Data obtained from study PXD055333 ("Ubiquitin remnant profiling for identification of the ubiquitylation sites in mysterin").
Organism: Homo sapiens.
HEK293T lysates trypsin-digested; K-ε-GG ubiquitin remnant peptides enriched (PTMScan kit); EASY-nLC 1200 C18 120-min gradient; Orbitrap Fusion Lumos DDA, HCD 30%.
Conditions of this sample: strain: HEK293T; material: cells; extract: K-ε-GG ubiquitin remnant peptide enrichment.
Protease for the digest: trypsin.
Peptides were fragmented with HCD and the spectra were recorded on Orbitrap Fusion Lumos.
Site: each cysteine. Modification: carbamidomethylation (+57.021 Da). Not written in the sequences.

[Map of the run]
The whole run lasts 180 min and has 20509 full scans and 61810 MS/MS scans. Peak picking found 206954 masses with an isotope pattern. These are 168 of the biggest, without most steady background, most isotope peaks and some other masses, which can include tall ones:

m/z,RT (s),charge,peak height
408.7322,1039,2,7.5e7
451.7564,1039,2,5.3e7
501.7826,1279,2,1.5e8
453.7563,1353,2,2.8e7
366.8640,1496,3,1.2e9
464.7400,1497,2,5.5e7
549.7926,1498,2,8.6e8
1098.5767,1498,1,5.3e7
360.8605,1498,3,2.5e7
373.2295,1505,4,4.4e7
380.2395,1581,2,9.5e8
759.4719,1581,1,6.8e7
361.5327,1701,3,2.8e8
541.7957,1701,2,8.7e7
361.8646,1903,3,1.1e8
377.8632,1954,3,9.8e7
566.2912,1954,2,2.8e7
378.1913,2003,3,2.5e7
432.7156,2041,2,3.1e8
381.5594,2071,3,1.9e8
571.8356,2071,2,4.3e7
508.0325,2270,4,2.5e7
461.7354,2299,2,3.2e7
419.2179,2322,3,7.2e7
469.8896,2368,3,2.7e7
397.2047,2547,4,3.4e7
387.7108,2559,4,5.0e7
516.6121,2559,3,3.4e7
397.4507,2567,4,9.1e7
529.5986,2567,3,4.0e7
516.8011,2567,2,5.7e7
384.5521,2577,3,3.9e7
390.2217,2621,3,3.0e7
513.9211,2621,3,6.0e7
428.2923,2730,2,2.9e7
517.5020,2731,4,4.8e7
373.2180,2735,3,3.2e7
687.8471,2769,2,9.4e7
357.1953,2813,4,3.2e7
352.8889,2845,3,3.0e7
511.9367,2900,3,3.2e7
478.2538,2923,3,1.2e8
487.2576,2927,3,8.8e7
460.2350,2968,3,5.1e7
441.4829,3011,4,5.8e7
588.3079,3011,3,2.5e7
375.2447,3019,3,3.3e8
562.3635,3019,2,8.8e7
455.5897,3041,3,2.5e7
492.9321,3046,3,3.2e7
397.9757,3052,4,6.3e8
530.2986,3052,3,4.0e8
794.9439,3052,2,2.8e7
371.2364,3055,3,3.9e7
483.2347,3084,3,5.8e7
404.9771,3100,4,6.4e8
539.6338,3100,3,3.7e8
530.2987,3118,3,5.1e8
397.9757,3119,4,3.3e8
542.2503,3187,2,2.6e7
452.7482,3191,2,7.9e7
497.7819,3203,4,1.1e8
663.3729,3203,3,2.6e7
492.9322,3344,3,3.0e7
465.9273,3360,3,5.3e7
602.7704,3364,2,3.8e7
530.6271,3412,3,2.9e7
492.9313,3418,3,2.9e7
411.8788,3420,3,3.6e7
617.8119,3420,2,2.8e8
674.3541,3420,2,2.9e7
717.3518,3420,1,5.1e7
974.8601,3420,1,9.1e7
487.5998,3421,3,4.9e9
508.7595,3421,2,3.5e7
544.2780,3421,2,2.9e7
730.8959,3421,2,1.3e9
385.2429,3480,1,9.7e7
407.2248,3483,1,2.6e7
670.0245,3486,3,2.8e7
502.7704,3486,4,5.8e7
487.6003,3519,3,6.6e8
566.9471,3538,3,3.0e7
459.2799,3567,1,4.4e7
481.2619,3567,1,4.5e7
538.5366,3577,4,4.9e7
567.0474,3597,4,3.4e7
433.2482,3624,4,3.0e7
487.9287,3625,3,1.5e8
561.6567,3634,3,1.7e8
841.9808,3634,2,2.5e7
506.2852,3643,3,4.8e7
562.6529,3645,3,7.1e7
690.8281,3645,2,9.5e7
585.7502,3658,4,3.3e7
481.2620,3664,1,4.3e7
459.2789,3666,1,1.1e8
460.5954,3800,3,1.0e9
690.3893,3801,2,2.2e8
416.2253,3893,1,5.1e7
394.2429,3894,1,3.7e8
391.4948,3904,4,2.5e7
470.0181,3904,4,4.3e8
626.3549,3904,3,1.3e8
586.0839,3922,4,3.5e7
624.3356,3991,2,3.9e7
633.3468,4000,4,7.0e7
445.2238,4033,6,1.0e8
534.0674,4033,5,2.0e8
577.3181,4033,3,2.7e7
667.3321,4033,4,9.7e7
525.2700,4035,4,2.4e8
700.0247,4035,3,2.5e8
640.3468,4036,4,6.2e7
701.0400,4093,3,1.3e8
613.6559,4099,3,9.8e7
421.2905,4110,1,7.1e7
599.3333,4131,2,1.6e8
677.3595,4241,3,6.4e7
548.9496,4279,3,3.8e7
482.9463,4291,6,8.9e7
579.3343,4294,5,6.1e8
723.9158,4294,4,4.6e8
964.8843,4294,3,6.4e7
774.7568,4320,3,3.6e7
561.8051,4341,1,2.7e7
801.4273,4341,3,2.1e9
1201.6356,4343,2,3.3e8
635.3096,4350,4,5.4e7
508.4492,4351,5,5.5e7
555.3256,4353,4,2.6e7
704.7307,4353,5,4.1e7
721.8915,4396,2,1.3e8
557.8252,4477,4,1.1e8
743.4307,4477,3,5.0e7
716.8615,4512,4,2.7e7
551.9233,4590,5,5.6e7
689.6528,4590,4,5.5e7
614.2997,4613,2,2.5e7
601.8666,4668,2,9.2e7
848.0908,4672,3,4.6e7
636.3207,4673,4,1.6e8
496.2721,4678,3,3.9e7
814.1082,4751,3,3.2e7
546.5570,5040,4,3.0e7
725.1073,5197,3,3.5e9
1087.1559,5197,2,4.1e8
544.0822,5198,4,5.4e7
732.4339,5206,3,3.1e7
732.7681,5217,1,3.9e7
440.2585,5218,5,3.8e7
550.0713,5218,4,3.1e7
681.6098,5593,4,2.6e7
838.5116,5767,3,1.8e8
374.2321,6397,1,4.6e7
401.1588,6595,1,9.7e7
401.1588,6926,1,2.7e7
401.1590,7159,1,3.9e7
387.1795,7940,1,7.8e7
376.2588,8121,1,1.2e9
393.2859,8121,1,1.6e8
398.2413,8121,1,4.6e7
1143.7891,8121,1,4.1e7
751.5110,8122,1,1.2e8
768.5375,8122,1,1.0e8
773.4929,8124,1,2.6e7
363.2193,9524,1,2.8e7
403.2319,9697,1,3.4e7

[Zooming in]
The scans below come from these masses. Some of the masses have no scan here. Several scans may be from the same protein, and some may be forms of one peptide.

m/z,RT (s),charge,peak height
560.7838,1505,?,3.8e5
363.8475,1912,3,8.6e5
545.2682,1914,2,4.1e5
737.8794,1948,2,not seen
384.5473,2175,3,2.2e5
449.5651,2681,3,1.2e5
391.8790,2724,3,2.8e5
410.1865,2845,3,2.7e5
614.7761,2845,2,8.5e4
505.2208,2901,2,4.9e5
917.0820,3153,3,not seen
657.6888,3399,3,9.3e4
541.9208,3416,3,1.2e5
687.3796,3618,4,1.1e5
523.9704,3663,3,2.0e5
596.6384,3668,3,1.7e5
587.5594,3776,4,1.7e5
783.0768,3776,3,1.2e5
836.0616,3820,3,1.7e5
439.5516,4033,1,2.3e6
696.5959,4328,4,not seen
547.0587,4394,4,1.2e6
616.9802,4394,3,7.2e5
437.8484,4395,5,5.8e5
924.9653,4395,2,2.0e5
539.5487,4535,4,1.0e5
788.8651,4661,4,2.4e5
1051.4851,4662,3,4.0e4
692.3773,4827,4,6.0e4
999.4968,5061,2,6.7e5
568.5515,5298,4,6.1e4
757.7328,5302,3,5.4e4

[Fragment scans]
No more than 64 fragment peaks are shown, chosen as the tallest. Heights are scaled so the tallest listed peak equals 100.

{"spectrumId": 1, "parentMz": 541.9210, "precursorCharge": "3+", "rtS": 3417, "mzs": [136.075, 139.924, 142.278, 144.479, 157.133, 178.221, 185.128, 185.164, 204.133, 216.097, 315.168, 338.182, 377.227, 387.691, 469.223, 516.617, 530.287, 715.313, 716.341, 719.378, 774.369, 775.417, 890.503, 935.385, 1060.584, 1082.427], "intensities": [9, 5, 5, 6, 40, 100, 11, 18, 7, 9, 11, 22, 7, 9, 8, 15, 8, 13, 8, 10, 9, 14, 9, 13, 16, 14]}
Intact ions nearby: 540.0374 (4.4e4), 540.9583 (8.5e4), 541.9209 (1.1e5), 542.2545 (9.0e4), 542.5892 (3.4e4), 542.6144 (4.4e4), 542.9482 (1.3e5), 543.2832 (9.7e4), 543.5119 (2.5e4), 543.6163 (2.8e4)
Proposed peptides:
* VLSK[GG]M[Oxidation]GYDFDYR (probable)
Protein: Adenylate cyclase type 9 (ADCY9, O60503)
Assigned peaks: y2 (338.18) | y5 (715.31) | y7 (935.39) | y8 (1082.43) | a2 (185.16) | immonium Y (136.08)

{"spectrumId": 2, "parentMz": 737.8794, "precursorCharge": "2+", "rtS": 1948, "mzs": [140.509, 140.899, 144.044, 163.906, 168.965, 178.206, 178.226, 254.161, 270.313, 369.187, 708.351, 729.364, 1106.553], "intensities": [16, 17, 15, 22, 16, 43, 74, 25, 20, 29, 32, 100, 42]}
Proposed peptides:
* RPDNTAFK[GG]QQR (possible)
Protein: Cell cycle control protein 50A (TMEM30A, Q9NV96), if the peptide is right
Assigned peaks: y8 (1106.55) | b2 (254.16) | b3 (369.19) | parent-NH3^2 (729.36)

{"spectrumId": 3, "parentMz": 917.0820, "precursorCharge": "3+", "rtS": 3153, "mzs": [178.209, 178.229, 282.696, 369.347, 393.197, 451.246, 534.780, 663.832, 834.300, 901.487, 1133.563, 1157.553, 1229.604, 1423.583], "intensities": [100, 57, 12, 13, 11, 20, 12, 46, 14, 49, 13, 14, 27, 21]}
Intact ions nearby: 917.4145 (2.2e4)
Proposed peptides:
* [Acetyl]-AM[Oxidation]NYNAKDEVDGGPPCAPGGTAK[GG]TR (possible)
Protein: Cell cycle control protein 50A (TMEM30A, Q9NV96), if the peptide is right
Assigned peaks: y8 (901.49) | y8^2 (451.25) | y11 (1229.60) | y12^2 (663.83) | b13 (1423.58)

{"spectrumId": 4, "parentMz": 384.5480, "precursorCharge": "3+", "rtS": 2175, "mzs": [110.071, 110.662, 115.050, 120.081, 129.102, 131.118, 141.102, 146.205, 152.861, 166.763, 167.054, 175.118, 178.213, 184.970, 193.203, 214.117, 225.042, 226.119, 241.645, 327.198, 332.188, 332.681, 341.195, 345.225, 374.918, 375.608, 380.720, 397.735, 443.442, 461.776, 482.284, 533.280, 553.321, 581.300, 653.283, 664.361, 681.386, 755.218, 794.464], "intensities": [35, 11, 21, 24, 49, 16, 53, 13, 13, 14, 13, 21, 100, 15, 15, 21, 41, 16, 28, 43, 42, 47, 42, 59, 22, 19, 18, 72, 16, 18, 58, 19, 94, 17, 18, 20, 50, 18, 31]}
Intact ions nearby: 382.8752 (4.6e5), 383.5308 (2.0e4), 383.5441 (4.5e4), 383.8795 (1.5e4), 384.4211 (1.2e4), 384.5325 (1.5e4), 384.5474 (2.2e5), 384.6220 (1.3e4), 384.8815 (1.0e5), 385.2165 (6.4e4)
Proposed peptides:
* DK[GG]LQAHGIR (confident)
Protein: Uridine 5'-monophosphate synthase (UMPS, P11172)
Assigned peaks: y1 (175.12) | y3 (345.23) | y4 (482.28) | y4^2 (241.65) | y5 (553.32) | y6 (681.39) | y6^2 (341.20) | y7 (794.46) | y7^2 (397.74) | y6-NH3^2 (332.68) | b4-H2O (581.30) | immonium H (110.07)

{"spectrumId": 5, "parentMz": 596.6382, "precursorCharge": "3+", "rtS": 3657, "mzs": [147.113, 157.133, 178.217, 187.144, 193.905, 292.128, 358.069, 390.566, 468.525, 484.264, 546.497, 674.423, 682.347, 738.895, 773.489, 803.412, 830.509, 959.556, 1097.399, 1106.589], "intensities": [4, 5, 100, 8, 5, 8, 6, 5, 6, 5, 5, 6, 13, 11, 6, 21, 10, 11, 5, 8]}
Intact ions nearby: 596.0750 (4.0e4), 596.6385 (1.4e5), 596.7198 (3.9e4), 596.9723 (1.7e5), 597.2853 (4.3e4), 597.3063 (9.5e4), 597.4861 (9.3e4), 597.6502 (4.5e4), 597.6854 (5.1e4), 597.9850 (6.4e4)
Proposed peptides:
* YQNYIM[Oxidation]EGVK[GG]ATIK (confident)
Protein: E3 ubiquitin-protein ligase RNF114 (RNF114, Q9Y508)
Assigned peaks: y1 (147.11) | y5 (674.42) | y6 (773.49) | y7 (830.51) | y8 (959.56) | y9 (1106.59) | b2 (292.13)

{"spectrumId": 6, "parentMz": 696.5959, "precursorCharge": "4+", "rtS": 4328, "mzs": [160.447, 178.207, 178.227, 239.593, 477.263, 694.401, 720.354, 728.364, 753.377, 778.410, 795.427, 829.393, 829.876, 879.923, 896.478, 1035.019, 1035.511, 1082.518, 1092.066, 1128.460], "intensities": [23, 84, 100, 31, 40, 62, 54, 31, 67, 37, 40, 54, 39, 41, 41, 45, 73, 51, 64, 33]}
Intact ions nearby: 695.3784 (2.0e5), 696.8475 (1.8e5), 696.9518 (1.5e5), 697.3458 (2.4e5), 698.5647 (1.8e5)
Proposed peptides:
* VNAVNPTVVMTSMGQATWSDPHK[GG]AK (likely)
* VNAVNPTVVMTSMGQATWSDPHKAK[GG] (unlikely)
Protein: L-xylulose reductase (DCXR, Q7Z4W1)
Assigned peaks for the leading candidate: y5 (694.40) | y8 (1082.52) | y12^2 (720.35) | y14^2 (829.39) | y15^2 (879.92) | b8 (795.43) | y18-H2O^2 (1035.51) | b8-NH3 (778.41)

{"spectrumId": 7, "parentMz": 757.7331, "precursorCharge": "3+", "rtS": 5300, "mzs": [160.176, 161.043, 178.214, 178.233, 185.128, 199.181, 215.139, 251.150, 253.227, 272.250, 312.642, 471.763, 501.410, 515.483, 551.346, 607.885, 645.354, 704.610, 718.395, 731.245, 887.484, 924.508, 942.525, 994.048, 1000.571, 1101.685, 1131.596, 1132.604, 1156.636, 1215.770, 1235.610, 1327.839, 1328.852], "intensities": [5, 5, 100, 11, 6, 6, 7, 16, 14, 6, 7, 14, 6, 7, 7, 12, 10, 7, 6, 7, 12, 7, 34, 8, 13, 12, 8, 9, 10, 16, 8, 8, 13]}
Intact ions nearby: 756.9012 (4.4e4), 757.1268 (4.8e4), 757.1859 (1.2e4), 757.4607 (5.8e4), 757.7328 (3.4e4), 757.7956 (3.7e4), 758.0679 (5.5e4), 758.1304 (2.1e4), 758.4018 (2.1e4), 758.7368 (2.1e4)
Proposed peptides:
* LHSVCTLSK[GG]MLEILEQQK (probable)
Protein: Uridine 5'-monophosphate synthase (UMPS, P11172)
Assigned peaks: y5 (645.35) | y7 (887.48) | y8 (1000.57) | y9 (1131.60) | b2 (251.15) | y9 13C (1132.60)

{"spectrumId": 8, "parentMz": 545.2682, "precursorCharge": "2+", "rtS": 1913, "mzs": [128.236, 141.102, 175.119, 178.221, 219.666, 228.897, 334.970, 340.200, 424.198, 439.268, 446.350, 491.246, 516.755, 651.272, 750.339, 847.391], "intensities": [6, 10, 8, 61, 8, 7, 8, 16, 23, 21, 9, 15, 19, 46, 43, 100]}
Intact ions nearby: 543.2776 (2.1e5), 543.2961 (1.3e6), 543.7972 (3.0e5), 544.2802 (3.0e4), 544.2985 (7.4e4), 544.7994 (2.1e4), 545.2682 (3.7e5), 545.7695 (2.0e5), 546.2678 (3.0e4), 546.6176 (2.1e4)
Proposed peptides:
* K[GG]PVCGVCR (confident)
Protein: E3 ubiquitin-protein ligase RNF114 (RNF114, Q9Y508)
Assigned peaks: y1 (175.12) | y4 (491.25) | y5 (651.27) | y6 (750.34) | y7 (847.39) | y7^2 (424.20) | b2 (340.20) | b3 (439.27)

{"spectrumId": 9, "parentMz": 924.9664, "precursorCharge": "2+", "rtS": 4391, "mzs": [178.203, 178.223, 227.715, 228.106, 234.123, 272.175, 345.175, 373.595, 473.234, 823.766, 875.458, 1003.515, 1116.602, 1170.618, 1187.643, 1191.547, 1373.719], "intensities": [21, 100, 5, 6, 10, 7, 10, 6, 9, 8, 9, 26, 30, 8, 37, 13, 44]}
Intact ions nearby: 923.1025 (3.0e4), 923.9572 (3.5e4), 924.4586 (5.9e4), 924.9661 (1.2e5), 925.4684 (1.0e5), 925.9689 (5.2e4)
Proposed peptides:
* TTAAMWALQTVEK[GG]ER (probable)
Protein: Transmembrane protein 205 (TMEM205, Q6UW68)
Assigned peaks: y6 (875.46) | y7 (1003.52) | y8 (1116.60) | y9 (1187.64) | y10 (1373.72) | b4 (345.18) | y9-NH3 (1170.62)

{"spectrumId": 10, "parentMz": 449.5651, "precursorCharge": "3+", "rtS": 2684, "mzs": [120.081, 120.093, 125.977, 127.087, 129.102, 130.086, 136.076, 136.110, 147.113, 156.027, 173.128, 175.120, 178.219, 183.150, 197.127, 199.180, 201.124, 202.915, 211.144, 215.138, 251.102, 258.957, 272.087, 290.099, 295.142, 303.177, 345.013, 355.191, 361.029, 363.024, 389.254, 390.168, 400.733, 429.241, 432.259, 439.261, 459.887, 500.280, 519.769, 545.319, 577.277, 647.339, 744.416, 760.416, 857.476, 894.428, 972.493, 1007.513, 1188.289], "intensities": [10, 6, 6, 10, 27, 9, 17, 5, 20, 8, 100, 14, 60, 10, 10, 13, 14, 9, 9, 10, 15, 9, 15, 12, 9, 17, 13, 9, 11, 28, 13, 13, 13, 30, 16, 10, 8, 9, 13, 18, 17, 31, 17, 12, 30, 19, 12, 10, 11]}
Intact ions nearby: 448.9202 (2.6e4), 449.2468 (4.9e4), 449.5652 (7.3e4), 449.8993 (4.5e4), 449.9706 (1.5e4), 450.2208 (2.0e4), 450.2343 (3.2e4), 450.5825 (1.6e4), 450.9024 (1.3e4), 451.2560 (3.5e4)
Proposed peptides:
* SISSDPLEEK[GG]K (confident)
Protein: Structure-specific endonuclease subunit SLX4 (SLX4, Q8IY92)
Assigned peaks: y1 (147.11) | y2 (389.25) | y4 (647.34) | y5 (760.42) | y6 (857.48) | y6^2 (429.24) | y7 (972.49) | b2 (201.12) | y1-H2O (129.10) | y1-NH3 (130.09) | y3-H2O (500.28) | a2 (173.13) | int(SSD-H2O) (272.09) | int(SSD) (290.10)

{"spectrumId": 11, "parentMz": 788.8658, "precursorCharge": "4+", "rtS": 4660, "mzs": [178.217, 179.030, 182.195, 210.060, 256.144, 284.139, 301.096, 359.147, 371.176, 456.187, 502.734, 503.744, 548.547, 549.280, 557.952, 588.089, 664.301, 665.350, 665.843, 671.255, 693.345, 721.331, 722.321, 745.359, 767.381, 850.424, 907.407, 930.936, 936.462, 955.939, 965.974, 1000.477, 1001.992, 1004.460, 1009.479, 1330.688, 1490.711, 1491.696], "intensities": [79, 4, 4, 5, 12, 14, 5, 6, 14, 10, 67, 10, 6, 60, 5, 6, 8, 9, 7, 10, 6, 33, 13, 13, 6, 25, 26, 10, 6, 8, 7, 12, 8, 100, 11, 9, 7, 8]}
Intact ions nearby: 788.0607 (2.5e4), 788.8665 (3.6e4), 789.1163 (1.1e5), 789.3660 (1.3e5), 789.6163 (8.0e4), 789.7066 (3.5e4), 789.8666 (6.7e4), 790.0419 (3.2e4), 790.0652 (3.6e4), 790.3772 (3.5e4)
Proposed peptides:
* LFHSTDTK[GG]SVVCPICASMPWGDPNYR (probable)
Protein: E3 ubiquitin-protein ligase RNF114 (RNF114, Q9Y508)
Assigned peaks: y4 (549.28) | y5 (664.30) | y6 (721.33) | y7 (907.41) | y8 (1004.46) | y8^2 (502.73) | b11^2 (665.35) | b12^2 (745.36) | b14^2 (850.42) | b16^2 (965.97) | b17^2 (1009.48) | b17-H2O^2 (1000.48) | int(PW-CO) (256.14) | int(PW) (284.14) | int(CPI) (371.18) | int(PWGD) (456.19)

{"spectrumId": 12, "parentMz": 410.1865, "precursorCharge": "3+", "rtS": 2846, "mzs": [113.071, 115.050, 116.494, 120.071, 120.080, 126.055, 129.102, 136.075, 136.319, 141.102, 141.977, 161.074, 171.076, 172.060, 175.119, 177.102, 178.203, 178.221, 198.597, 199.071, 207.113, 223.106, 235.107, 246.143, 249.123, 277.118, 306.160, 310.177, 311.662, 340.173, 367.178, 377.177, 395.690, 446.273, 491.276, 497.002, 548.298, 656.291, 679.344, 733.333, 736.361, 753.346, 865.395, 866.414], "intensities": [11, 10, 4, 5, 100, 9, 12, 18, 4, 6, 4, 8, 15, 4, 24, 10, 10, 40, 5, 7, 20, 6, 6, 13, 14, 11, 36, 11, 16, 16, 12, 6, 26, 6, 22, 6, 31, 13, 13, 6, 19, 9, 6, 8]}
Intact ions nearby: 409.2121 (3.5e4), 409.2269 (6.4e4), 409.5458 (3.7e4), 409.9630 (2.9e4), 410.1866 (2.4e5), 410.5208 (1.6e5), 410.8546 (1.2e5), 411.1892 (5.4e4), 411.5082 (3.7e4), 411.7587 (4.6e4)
Proposed peptides:
* ESFEGMK[GG]MR (confident)
Protein: Transmembrane protein 87A (TMEM87A, Q8NBN3)
Assigned peaks: y1 (175.12) | y2 (306.16) | y3 (548.30) | y4 (679.34) | y4^2 (340.17) | y5 (736.36) | y6 (865.40) | b2-H2O (199.07) | immonium F (120.08)

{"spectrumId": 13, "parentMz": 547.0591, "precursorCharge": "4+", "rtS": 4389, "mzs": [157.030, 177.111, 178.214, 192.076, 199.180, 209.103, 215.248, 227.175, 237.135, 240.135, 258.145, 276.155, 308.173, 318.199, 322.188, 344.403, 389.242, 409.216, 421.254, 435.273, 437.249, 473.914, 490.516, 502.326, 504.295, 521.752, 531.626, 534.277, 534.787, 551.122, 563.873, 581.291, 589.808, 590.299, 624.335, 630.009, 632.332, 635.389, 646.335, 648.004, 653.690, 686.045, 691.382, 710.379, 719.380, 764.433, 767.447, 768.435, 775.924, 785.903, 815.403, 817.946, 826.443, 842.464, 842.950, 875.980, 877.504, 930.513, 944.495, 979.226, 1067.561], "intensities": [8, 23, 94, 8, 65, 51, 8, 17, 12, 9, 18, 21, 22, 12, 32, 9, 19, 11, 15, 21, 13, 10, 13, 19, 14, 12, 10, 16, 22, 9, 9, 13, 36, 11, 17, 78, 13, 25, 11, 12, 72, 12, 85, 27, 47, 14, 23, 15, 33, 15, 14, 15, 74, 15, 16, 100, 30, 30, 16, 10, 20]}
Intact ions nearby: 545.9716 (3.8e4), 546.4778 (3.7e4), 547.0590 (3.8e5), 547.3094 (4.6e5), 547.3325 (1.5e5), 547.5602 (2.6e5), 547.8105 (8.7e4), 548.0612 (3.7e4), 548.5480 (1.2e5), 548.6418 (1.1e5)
Proposed peptides:
* LLAHVTLELQHYHQLLEK (confident)
Protein: Methionine--tRNA ligase, cytoplasmic (MARS1, P56192)
Assigned peaks: y2 (276.16) | y3 (389.24) | y4 (502.33) | y6 (767.45) | y7 (930.51) | y8 (1067.56) | y8^2 (534.28) | y11^2 (719.38) | y12^2 (775.92) | y13^2 (826.44) | y14^2 (875.98) | y15^2 (944.50) | y15^3 (630.01) | y16^3 (653.69) | y16^4 (490.52) | y17^3 (691.38) | b2 (227.18) | b4 (435.27) | b6 (635.39) | b6^2 (318.20) | b8 (877.50) | b14^2 (842.46) | y2-H2O (258.15) | y9-NH3^2 (589.81) | y10-NH3^2 (646.34) | y11-H2O^2 (710.38) | y13-NH3^2 (817.95) | a2 (199.18) | int(AH) (209.10) | int(HV) (237.14) | int(AHV) (308.17) | int(LAH) (322.19) | int(LAHV) (421.25)

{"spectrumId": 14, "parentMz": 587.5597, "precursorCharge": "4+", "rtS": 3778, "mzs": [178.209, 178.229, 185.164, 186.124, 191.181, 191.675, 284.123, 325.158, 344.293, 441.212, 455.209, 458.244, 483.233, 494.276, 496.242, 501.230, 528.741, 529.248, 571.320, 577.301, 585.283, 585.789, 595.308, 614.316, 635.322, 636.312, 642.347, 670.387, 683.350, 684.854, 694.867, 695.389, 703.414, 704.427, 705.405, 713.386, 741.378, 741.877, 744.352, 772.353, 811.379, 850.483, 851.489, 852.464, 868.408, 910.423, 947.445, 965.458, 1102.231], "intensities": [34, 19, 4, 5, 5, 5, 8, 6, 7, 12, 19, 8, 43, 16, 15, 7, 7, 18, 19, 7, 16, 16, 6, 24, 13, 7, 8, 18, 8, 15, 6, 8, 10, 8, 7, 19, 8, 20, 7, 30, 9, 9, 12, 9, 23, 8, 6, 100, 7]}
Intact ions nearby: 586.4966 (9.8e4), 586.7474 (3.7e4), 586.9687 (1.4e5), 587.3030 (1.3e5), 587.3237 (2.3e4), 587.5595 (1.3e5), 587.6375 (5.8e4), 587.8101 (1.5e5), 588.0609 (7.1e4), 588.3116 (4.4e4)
Proposed peptides:
* GKEDALVTK[GG]NLVPGESVYGEK (confident)
Protein: rRNA 2'-O-methyltransferase fibrillarin (FBL, P22087)
Assigned peaks: y4 (496.24) | y5 (595.31) | y7 (811.38) | y8 (868.41) | y9 (965.46) | y9^2 (483.23) | b2 (186.12) | b5 (501.23) | b6 (614.32) | b7 (713.39) | b11^2 (642.35) | y5-H2O (577.30) | y9-H2O (947.45) | int(PGE) (284.12) | int(TK[GG]NL) (571.32)

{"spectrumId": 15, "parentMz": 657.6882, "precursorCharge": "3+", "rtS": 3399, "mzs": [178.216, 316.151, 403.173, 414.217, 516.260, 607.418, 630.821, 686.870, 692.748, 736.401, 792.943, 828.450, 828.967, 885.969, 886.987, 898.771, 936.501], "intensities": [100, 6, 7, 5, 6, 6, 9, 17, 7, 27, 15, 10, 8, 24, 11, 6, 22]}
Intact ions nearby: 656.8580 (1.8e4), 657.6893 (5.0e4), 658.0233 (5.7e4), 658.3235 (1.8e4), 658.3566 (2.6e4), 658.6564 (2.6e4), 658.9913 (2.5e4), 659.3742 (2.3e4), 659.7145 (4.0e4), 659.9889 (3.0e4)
Proposed peptides:
* VTDAIVLLDREQGGK[GG]DK (likely)
* VTDAIVLLDREQGGKDK[GG] (unlikely)
Protein: Uridine 5'-monophosphate synthase (UMPS, P11172)
Assigned peaks for the leading candidate: y8^2 (516.26) | y11^2 (686.87) | y12^2 (736.40) | y13^2 (792.94) | y14^2 (828.45) | y15^2 (885.97) | y16^2 (936.50) | b3 (316.15)

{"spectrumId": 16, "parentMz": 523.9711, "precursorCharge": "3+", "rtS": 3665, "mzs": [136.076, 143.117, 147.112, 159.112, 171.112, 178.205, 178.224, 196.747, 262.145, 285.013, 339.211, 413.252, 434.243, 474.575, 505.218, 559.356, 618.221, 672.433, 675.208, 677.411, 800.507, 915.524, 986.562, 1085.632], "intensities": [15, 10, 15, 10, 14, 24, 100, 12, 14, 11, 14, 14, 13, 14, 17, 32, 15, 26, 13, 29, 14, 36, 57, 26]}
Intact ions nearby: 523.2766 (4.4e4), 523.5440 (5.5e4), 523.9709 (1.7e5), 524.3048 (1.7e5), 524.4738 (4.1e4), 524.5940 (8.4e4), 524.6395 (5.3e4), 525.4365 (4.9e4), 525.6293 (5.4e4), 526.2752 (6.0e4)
Proposed peptides:
* LGQSVVADQLK[GG]GLK (confident)
Protein: Adenylate cyclase type 9 (ADCY9, O60503)
Assigned peaks: y1 (147.11) | y3^2 (159.11) | y4 (559.36) | y5 (672.43) | y6 (800.51) | y7 (915.52) | y8 (986.56) | y9 (1085.63) | b2 (171.11) | a2 (143.12) | int(LK[GG]G) (413.25)

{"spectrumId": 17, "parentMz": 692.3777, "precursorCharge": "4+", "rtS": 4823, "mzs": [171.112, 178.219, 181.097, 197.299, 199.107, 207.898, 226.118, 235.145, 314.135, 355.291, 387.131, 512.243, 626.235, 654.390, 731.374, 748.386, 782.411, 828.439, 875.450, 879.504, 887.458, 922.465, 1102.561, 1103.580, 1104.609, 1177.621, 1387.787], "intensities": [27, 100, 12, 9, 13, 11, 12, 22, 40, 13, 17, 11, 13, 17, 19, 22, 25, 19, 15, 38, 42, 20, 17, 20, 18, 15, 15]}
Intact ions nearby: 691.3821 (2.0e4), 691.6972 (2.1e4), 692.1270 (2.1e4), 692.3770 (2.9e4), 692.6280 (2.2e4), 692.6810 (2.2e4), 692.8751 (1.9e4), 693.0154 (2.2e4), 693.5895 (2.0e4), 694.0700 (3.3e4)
Proposed peptides:
* TLRPSVPQIPECPICGK[GG]PFLTLK picked at isotope +1 (unlikely)
* TLRPSVPQIPECPICGKPFLTLK[GG] picked at isotope +1 (unlikely)
Protein: Structure-specific endonuclease subunit SLX4 (SLX4, Q8IY92), if the peptide is right
Assigned peaks for the leading candidate: y9 (1177.62) | y11 (1387.79) | y14^2 (887.46) | b6 (654.39) | b8 (879.50) | int(PEC) (387.13)

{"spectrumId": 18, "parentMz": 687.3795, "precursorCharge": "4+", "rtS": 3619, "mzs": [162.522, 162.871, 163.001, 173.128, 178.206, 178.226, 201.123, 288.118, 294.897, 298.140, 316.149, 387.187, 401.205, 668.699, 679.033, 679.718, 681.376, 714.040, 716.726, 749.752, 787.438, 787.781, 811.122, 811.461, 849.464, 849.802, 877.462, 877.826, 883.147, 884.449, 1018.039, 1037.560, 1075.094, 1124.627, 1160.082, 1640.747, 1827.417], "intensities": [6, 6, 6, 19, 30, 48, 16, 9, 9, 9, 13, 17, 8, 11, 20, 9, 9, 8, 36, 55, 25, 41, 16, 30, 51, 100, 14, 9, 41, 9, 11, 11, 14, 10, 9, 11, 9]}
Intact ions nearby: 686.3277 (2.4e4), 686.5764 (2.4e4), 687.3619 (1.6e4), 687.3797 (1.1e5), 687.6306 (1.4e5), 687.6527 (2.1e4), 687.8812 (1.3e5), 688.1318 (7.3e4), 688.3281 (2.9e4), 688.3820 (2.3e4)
Proposed peptides:
* VTDAIVLLDREQGGK[GG]DKLQAHGIR (possible)
* VTDAIVLLDREQGGKDK[GG]LQAHGIR (possible)
Protein: Uridine 5'-monophosphate synthase (UMPS, P11172)
Assigned peaks for the leading candidate: y6 (681.38) | y17^2 (1018.04) | y17^3 (679.03) | y18^3 (716.73) | y19^3 (749.75) | y20^3 (787.44) | y21^3 (811.12) | y22^3 (849.46) | y23^3 (883.15) | b2 (201.12) | b3 (316.15) | b4 (387.19) | b3-H2O (298.14) | a2 (173.13) | int(TDA) (288.12) | int(TDAI) (401.21) | y21^3 13C (811.46) | y22^3 13C (849.80)

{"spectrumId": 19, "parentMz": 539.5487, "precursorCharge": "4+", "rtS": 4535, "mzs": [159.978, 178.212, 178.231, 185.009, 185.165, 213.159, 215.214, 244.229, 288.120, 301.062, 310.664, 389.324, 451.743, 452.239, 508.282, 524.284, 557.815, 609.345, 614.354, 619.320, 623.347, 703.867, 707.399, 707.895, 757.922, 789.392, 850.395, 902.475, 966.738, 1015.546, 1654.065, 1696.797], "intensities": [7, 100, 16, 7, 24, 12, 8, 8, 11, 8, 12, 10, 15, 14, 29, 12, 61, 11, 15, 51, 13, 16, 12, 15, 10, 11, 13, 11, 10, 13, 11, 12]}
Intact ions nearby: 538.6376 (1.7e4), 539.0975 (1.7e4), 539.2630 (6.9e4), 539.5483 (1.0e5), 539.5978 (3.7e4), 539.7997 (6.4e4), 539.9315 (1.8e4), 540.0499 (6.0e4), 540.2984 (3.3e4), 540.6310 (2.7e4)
Proposed peptides:
* EGLK[GG]VTDAIVLLDREQGGK (probable)
Protein: Uridine 5'-monophosphate synthase (UMPS, P11172)
Assigned peaks: y7 (789.39) | y8 (902.48) | y8^2 (451.74) | y9 (1015.55) | y9^2 (508.28) | y10^2 (557.82) | y11^2 (614.35) | y13^2 (707.40) | y14^2 (757.92) | b4-H2O (524.28) | b5-H2O (623.35) | int(TDA) (288.12) | y13^2 13C (707.90)

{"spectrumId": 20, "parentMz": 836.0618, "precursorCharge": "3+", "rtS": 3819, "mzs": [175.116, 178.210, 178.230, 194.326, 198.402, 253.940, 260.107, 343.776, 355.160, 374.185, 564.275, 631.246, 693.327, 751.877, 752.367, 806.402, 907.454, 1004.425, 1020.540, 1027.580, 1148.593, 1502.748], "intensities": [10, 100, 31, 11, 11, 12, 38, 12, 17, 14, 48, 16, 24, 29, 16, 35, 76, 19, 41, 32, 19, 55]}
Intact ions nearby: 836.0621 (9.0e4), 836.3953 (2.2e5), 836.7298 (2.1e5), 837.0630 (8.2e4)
Proposed peptides:
* MQQENMK[GG]PQEQLTLEPYER (confident)
Protein: rRNA 2'-O-methyltransferase fibrillarin (FBL, P22087)
Assigned peaks: y1 (175.12) | y4 (564.28) | y5 (693.33) | y6 (806.40) | y7 (907.45) | y8 (1020.54) | y9 (1148.59) | y12 (1502.75) | y12^2 (751.88) | b2 (260.11) | b5 (631.25) | b7 (1004.43) | int(PQE) (355.16) | int(MK[GG]) (374.19)

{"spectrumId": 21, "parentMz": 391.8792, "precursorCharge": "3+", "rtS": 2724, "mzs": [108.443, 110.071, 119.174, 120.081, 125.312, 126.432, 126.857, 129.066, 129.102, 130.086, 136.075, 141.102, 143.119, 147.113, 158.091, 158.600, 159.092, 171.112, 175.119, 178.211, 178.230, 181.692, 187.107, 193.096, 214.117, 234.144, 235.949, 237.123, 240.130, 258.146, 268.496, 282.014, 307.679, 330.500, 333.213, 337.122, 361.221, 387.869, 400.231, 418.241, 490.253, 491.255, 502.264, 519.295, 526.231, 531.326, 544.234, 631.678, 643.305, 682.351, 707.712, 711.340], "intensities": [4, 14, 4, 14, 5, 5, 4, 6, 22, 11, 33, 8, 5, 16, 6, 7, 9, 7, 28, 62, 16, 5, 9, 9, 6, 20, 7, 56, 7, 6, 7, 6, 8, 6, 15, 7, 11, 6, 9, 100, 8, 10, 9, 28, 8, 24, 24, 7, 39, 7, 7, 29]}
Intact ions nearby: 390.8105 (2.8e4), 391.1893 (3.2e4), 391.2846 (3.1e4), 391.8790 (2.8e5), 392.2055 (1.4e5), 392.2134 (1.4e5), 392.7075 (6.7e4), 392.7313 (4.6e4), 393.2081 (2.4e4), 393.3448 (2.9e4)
Proposed peptides:
* K[GG]GEDVLGSVR (confident)
Protein: Methionine--tRNA ligase, cytoplasmic (MARS1, P56192)
Assigned peaks: y1 (175.12) | y3 (361.22) | y4 (418.24) | y5 (531.33) | b4 (544.23) | b5 (643.31) | y1-NH3 (158.09) | y4-H2O (400.23) | b4-H2O (526.23) | b9-H2O^2 (491.26) | int(LGS) (258.15)

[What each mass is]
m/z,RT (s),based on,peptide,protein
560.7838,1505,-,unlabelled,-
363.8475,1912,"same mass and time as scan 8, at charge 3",K[GG]PVCGVCR,RNF114
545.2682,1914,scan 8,K[GG]PVCGVCR,RNF114
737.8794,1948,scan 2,RPDNTAFK[GG]QQR (uncertain),"TMEM30A, if the peptide is right"
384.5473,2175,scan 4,DK[GG]LQAHGIR,UMPS
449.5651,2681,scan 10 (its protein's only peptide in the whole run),SISSDPLEEK[GG]K,SLX4 (rests on one peptide)
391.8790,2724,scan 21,K[GG]GEDVLGSVR,MARS1
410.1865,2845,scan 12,ESFEGMK[GG]MR,TMEM87A
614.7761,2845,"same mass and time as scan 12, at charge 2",ESFEGMK[GG]MR,TMEM87A
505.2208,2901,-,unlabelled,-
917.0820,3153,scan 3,[Acetyl]-AM[Oxidation]NYNAKDEVDGGPPCAPGGTAK[GG]TR (uncertain),"TMEM30A, if the peptide is right"
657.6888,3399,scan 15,VTDAIVLLDREQGGK[GG]DK (site uncertain),UMPS
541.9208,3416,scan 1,VLSK[GG]M[Oxidation]GYDFDYR,ADCY9
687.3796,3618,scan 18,VTDAIVLLDREQGGK[GG]DKLQAHGIR (site uncertain),UMPS
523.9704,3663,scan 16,LGQSVVADQLK[GG]GLK,ADCY9
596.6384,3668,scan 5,YQNYIM[Oxidation]EGVK[GG]ATIK,RNF114
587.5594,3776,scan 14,GKEDALVTK[GG]NLVPGESVYGEK,FBL
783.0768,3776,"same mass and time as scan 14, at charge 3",GKEDALVTK[GG]NLVPGESVYGEK,FBL
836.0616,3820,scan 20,MQQENMK[GG]PQEQLTLEPYER,FBL
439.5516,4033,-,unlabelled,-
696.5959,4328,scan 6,VNAVNPTVVMTSMGQATWSDPHK[GG]AK (site uncertain),DCXR
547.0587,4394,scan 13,LLAHVTLELQHYHQLLEK,MARS1
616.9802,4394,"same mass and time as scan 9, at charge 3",TTAAMWALQTVEK[GG]ER,TMEM205
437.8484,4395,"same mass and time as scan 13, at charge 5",LLAHVTLELQHYHQLLEK,MARS1
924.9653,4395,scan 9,TTAAMWALQTVEK[GG]ER,TMEM205
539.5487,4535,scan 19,EGLK[GG]VTDAIVLLDREQGGK,UMPS
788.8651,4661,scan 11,LFHSTDTK[GG]SVVCPICASMPWGDPNYR,RNF114
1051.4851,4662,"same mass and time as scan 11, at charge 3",LFHSTDTK[GG]SVVCPICASMPWGDPNYR,RNF114
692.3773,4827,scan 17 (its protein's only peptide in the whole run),TLRPSVPQIPECPICGK[GG]PFLTLK picked at isotope +1 (only a guess),"SLX4, if the peptide is right (rests on one peptide)"
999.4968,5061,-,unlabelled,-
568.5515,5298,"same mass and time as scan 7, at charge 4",LHSVCTLSK[GG]MLEILEQQK,UMPS
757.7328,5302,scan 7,LHSVCTLSK[GG]MLEILEQQK,UMPS

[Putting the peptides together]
- Scans 1 and 16: 2 peptides of Adenylate cyclase type 9 (ADCY9, O60503). These scans cover residues 554-567 and 1215-1226 of its 1353 residues.
- Scans 4, 7, 15, 18 and 19: 5 peptides of Uridine 5'-monophosphate synthase (UMPS, P11172). These scans cover residues 142-187 of its 480 residues.
- Scans 5, 8 and 11: 3 peptides of E3 ubiquitin-protein ligase RNF114 (RNF114, Q9Y508). These scans cover residues 61-68, 113-126 and 162-187 of its 228 residues.
- Scans 13 and 21: 2 peptides of Methionine--tRNA ligase, cytoplasmic (MARS1, P56192). These scans cover residues 109-118 and 681-698 of its 900 residues.
- Scans 14 and 20: 2 peptides of rRNA 2'-O-methyltransferase fibrillarin (FBL, P22087). These scans cover residues 101-121 and 286-304 of its 321 residues.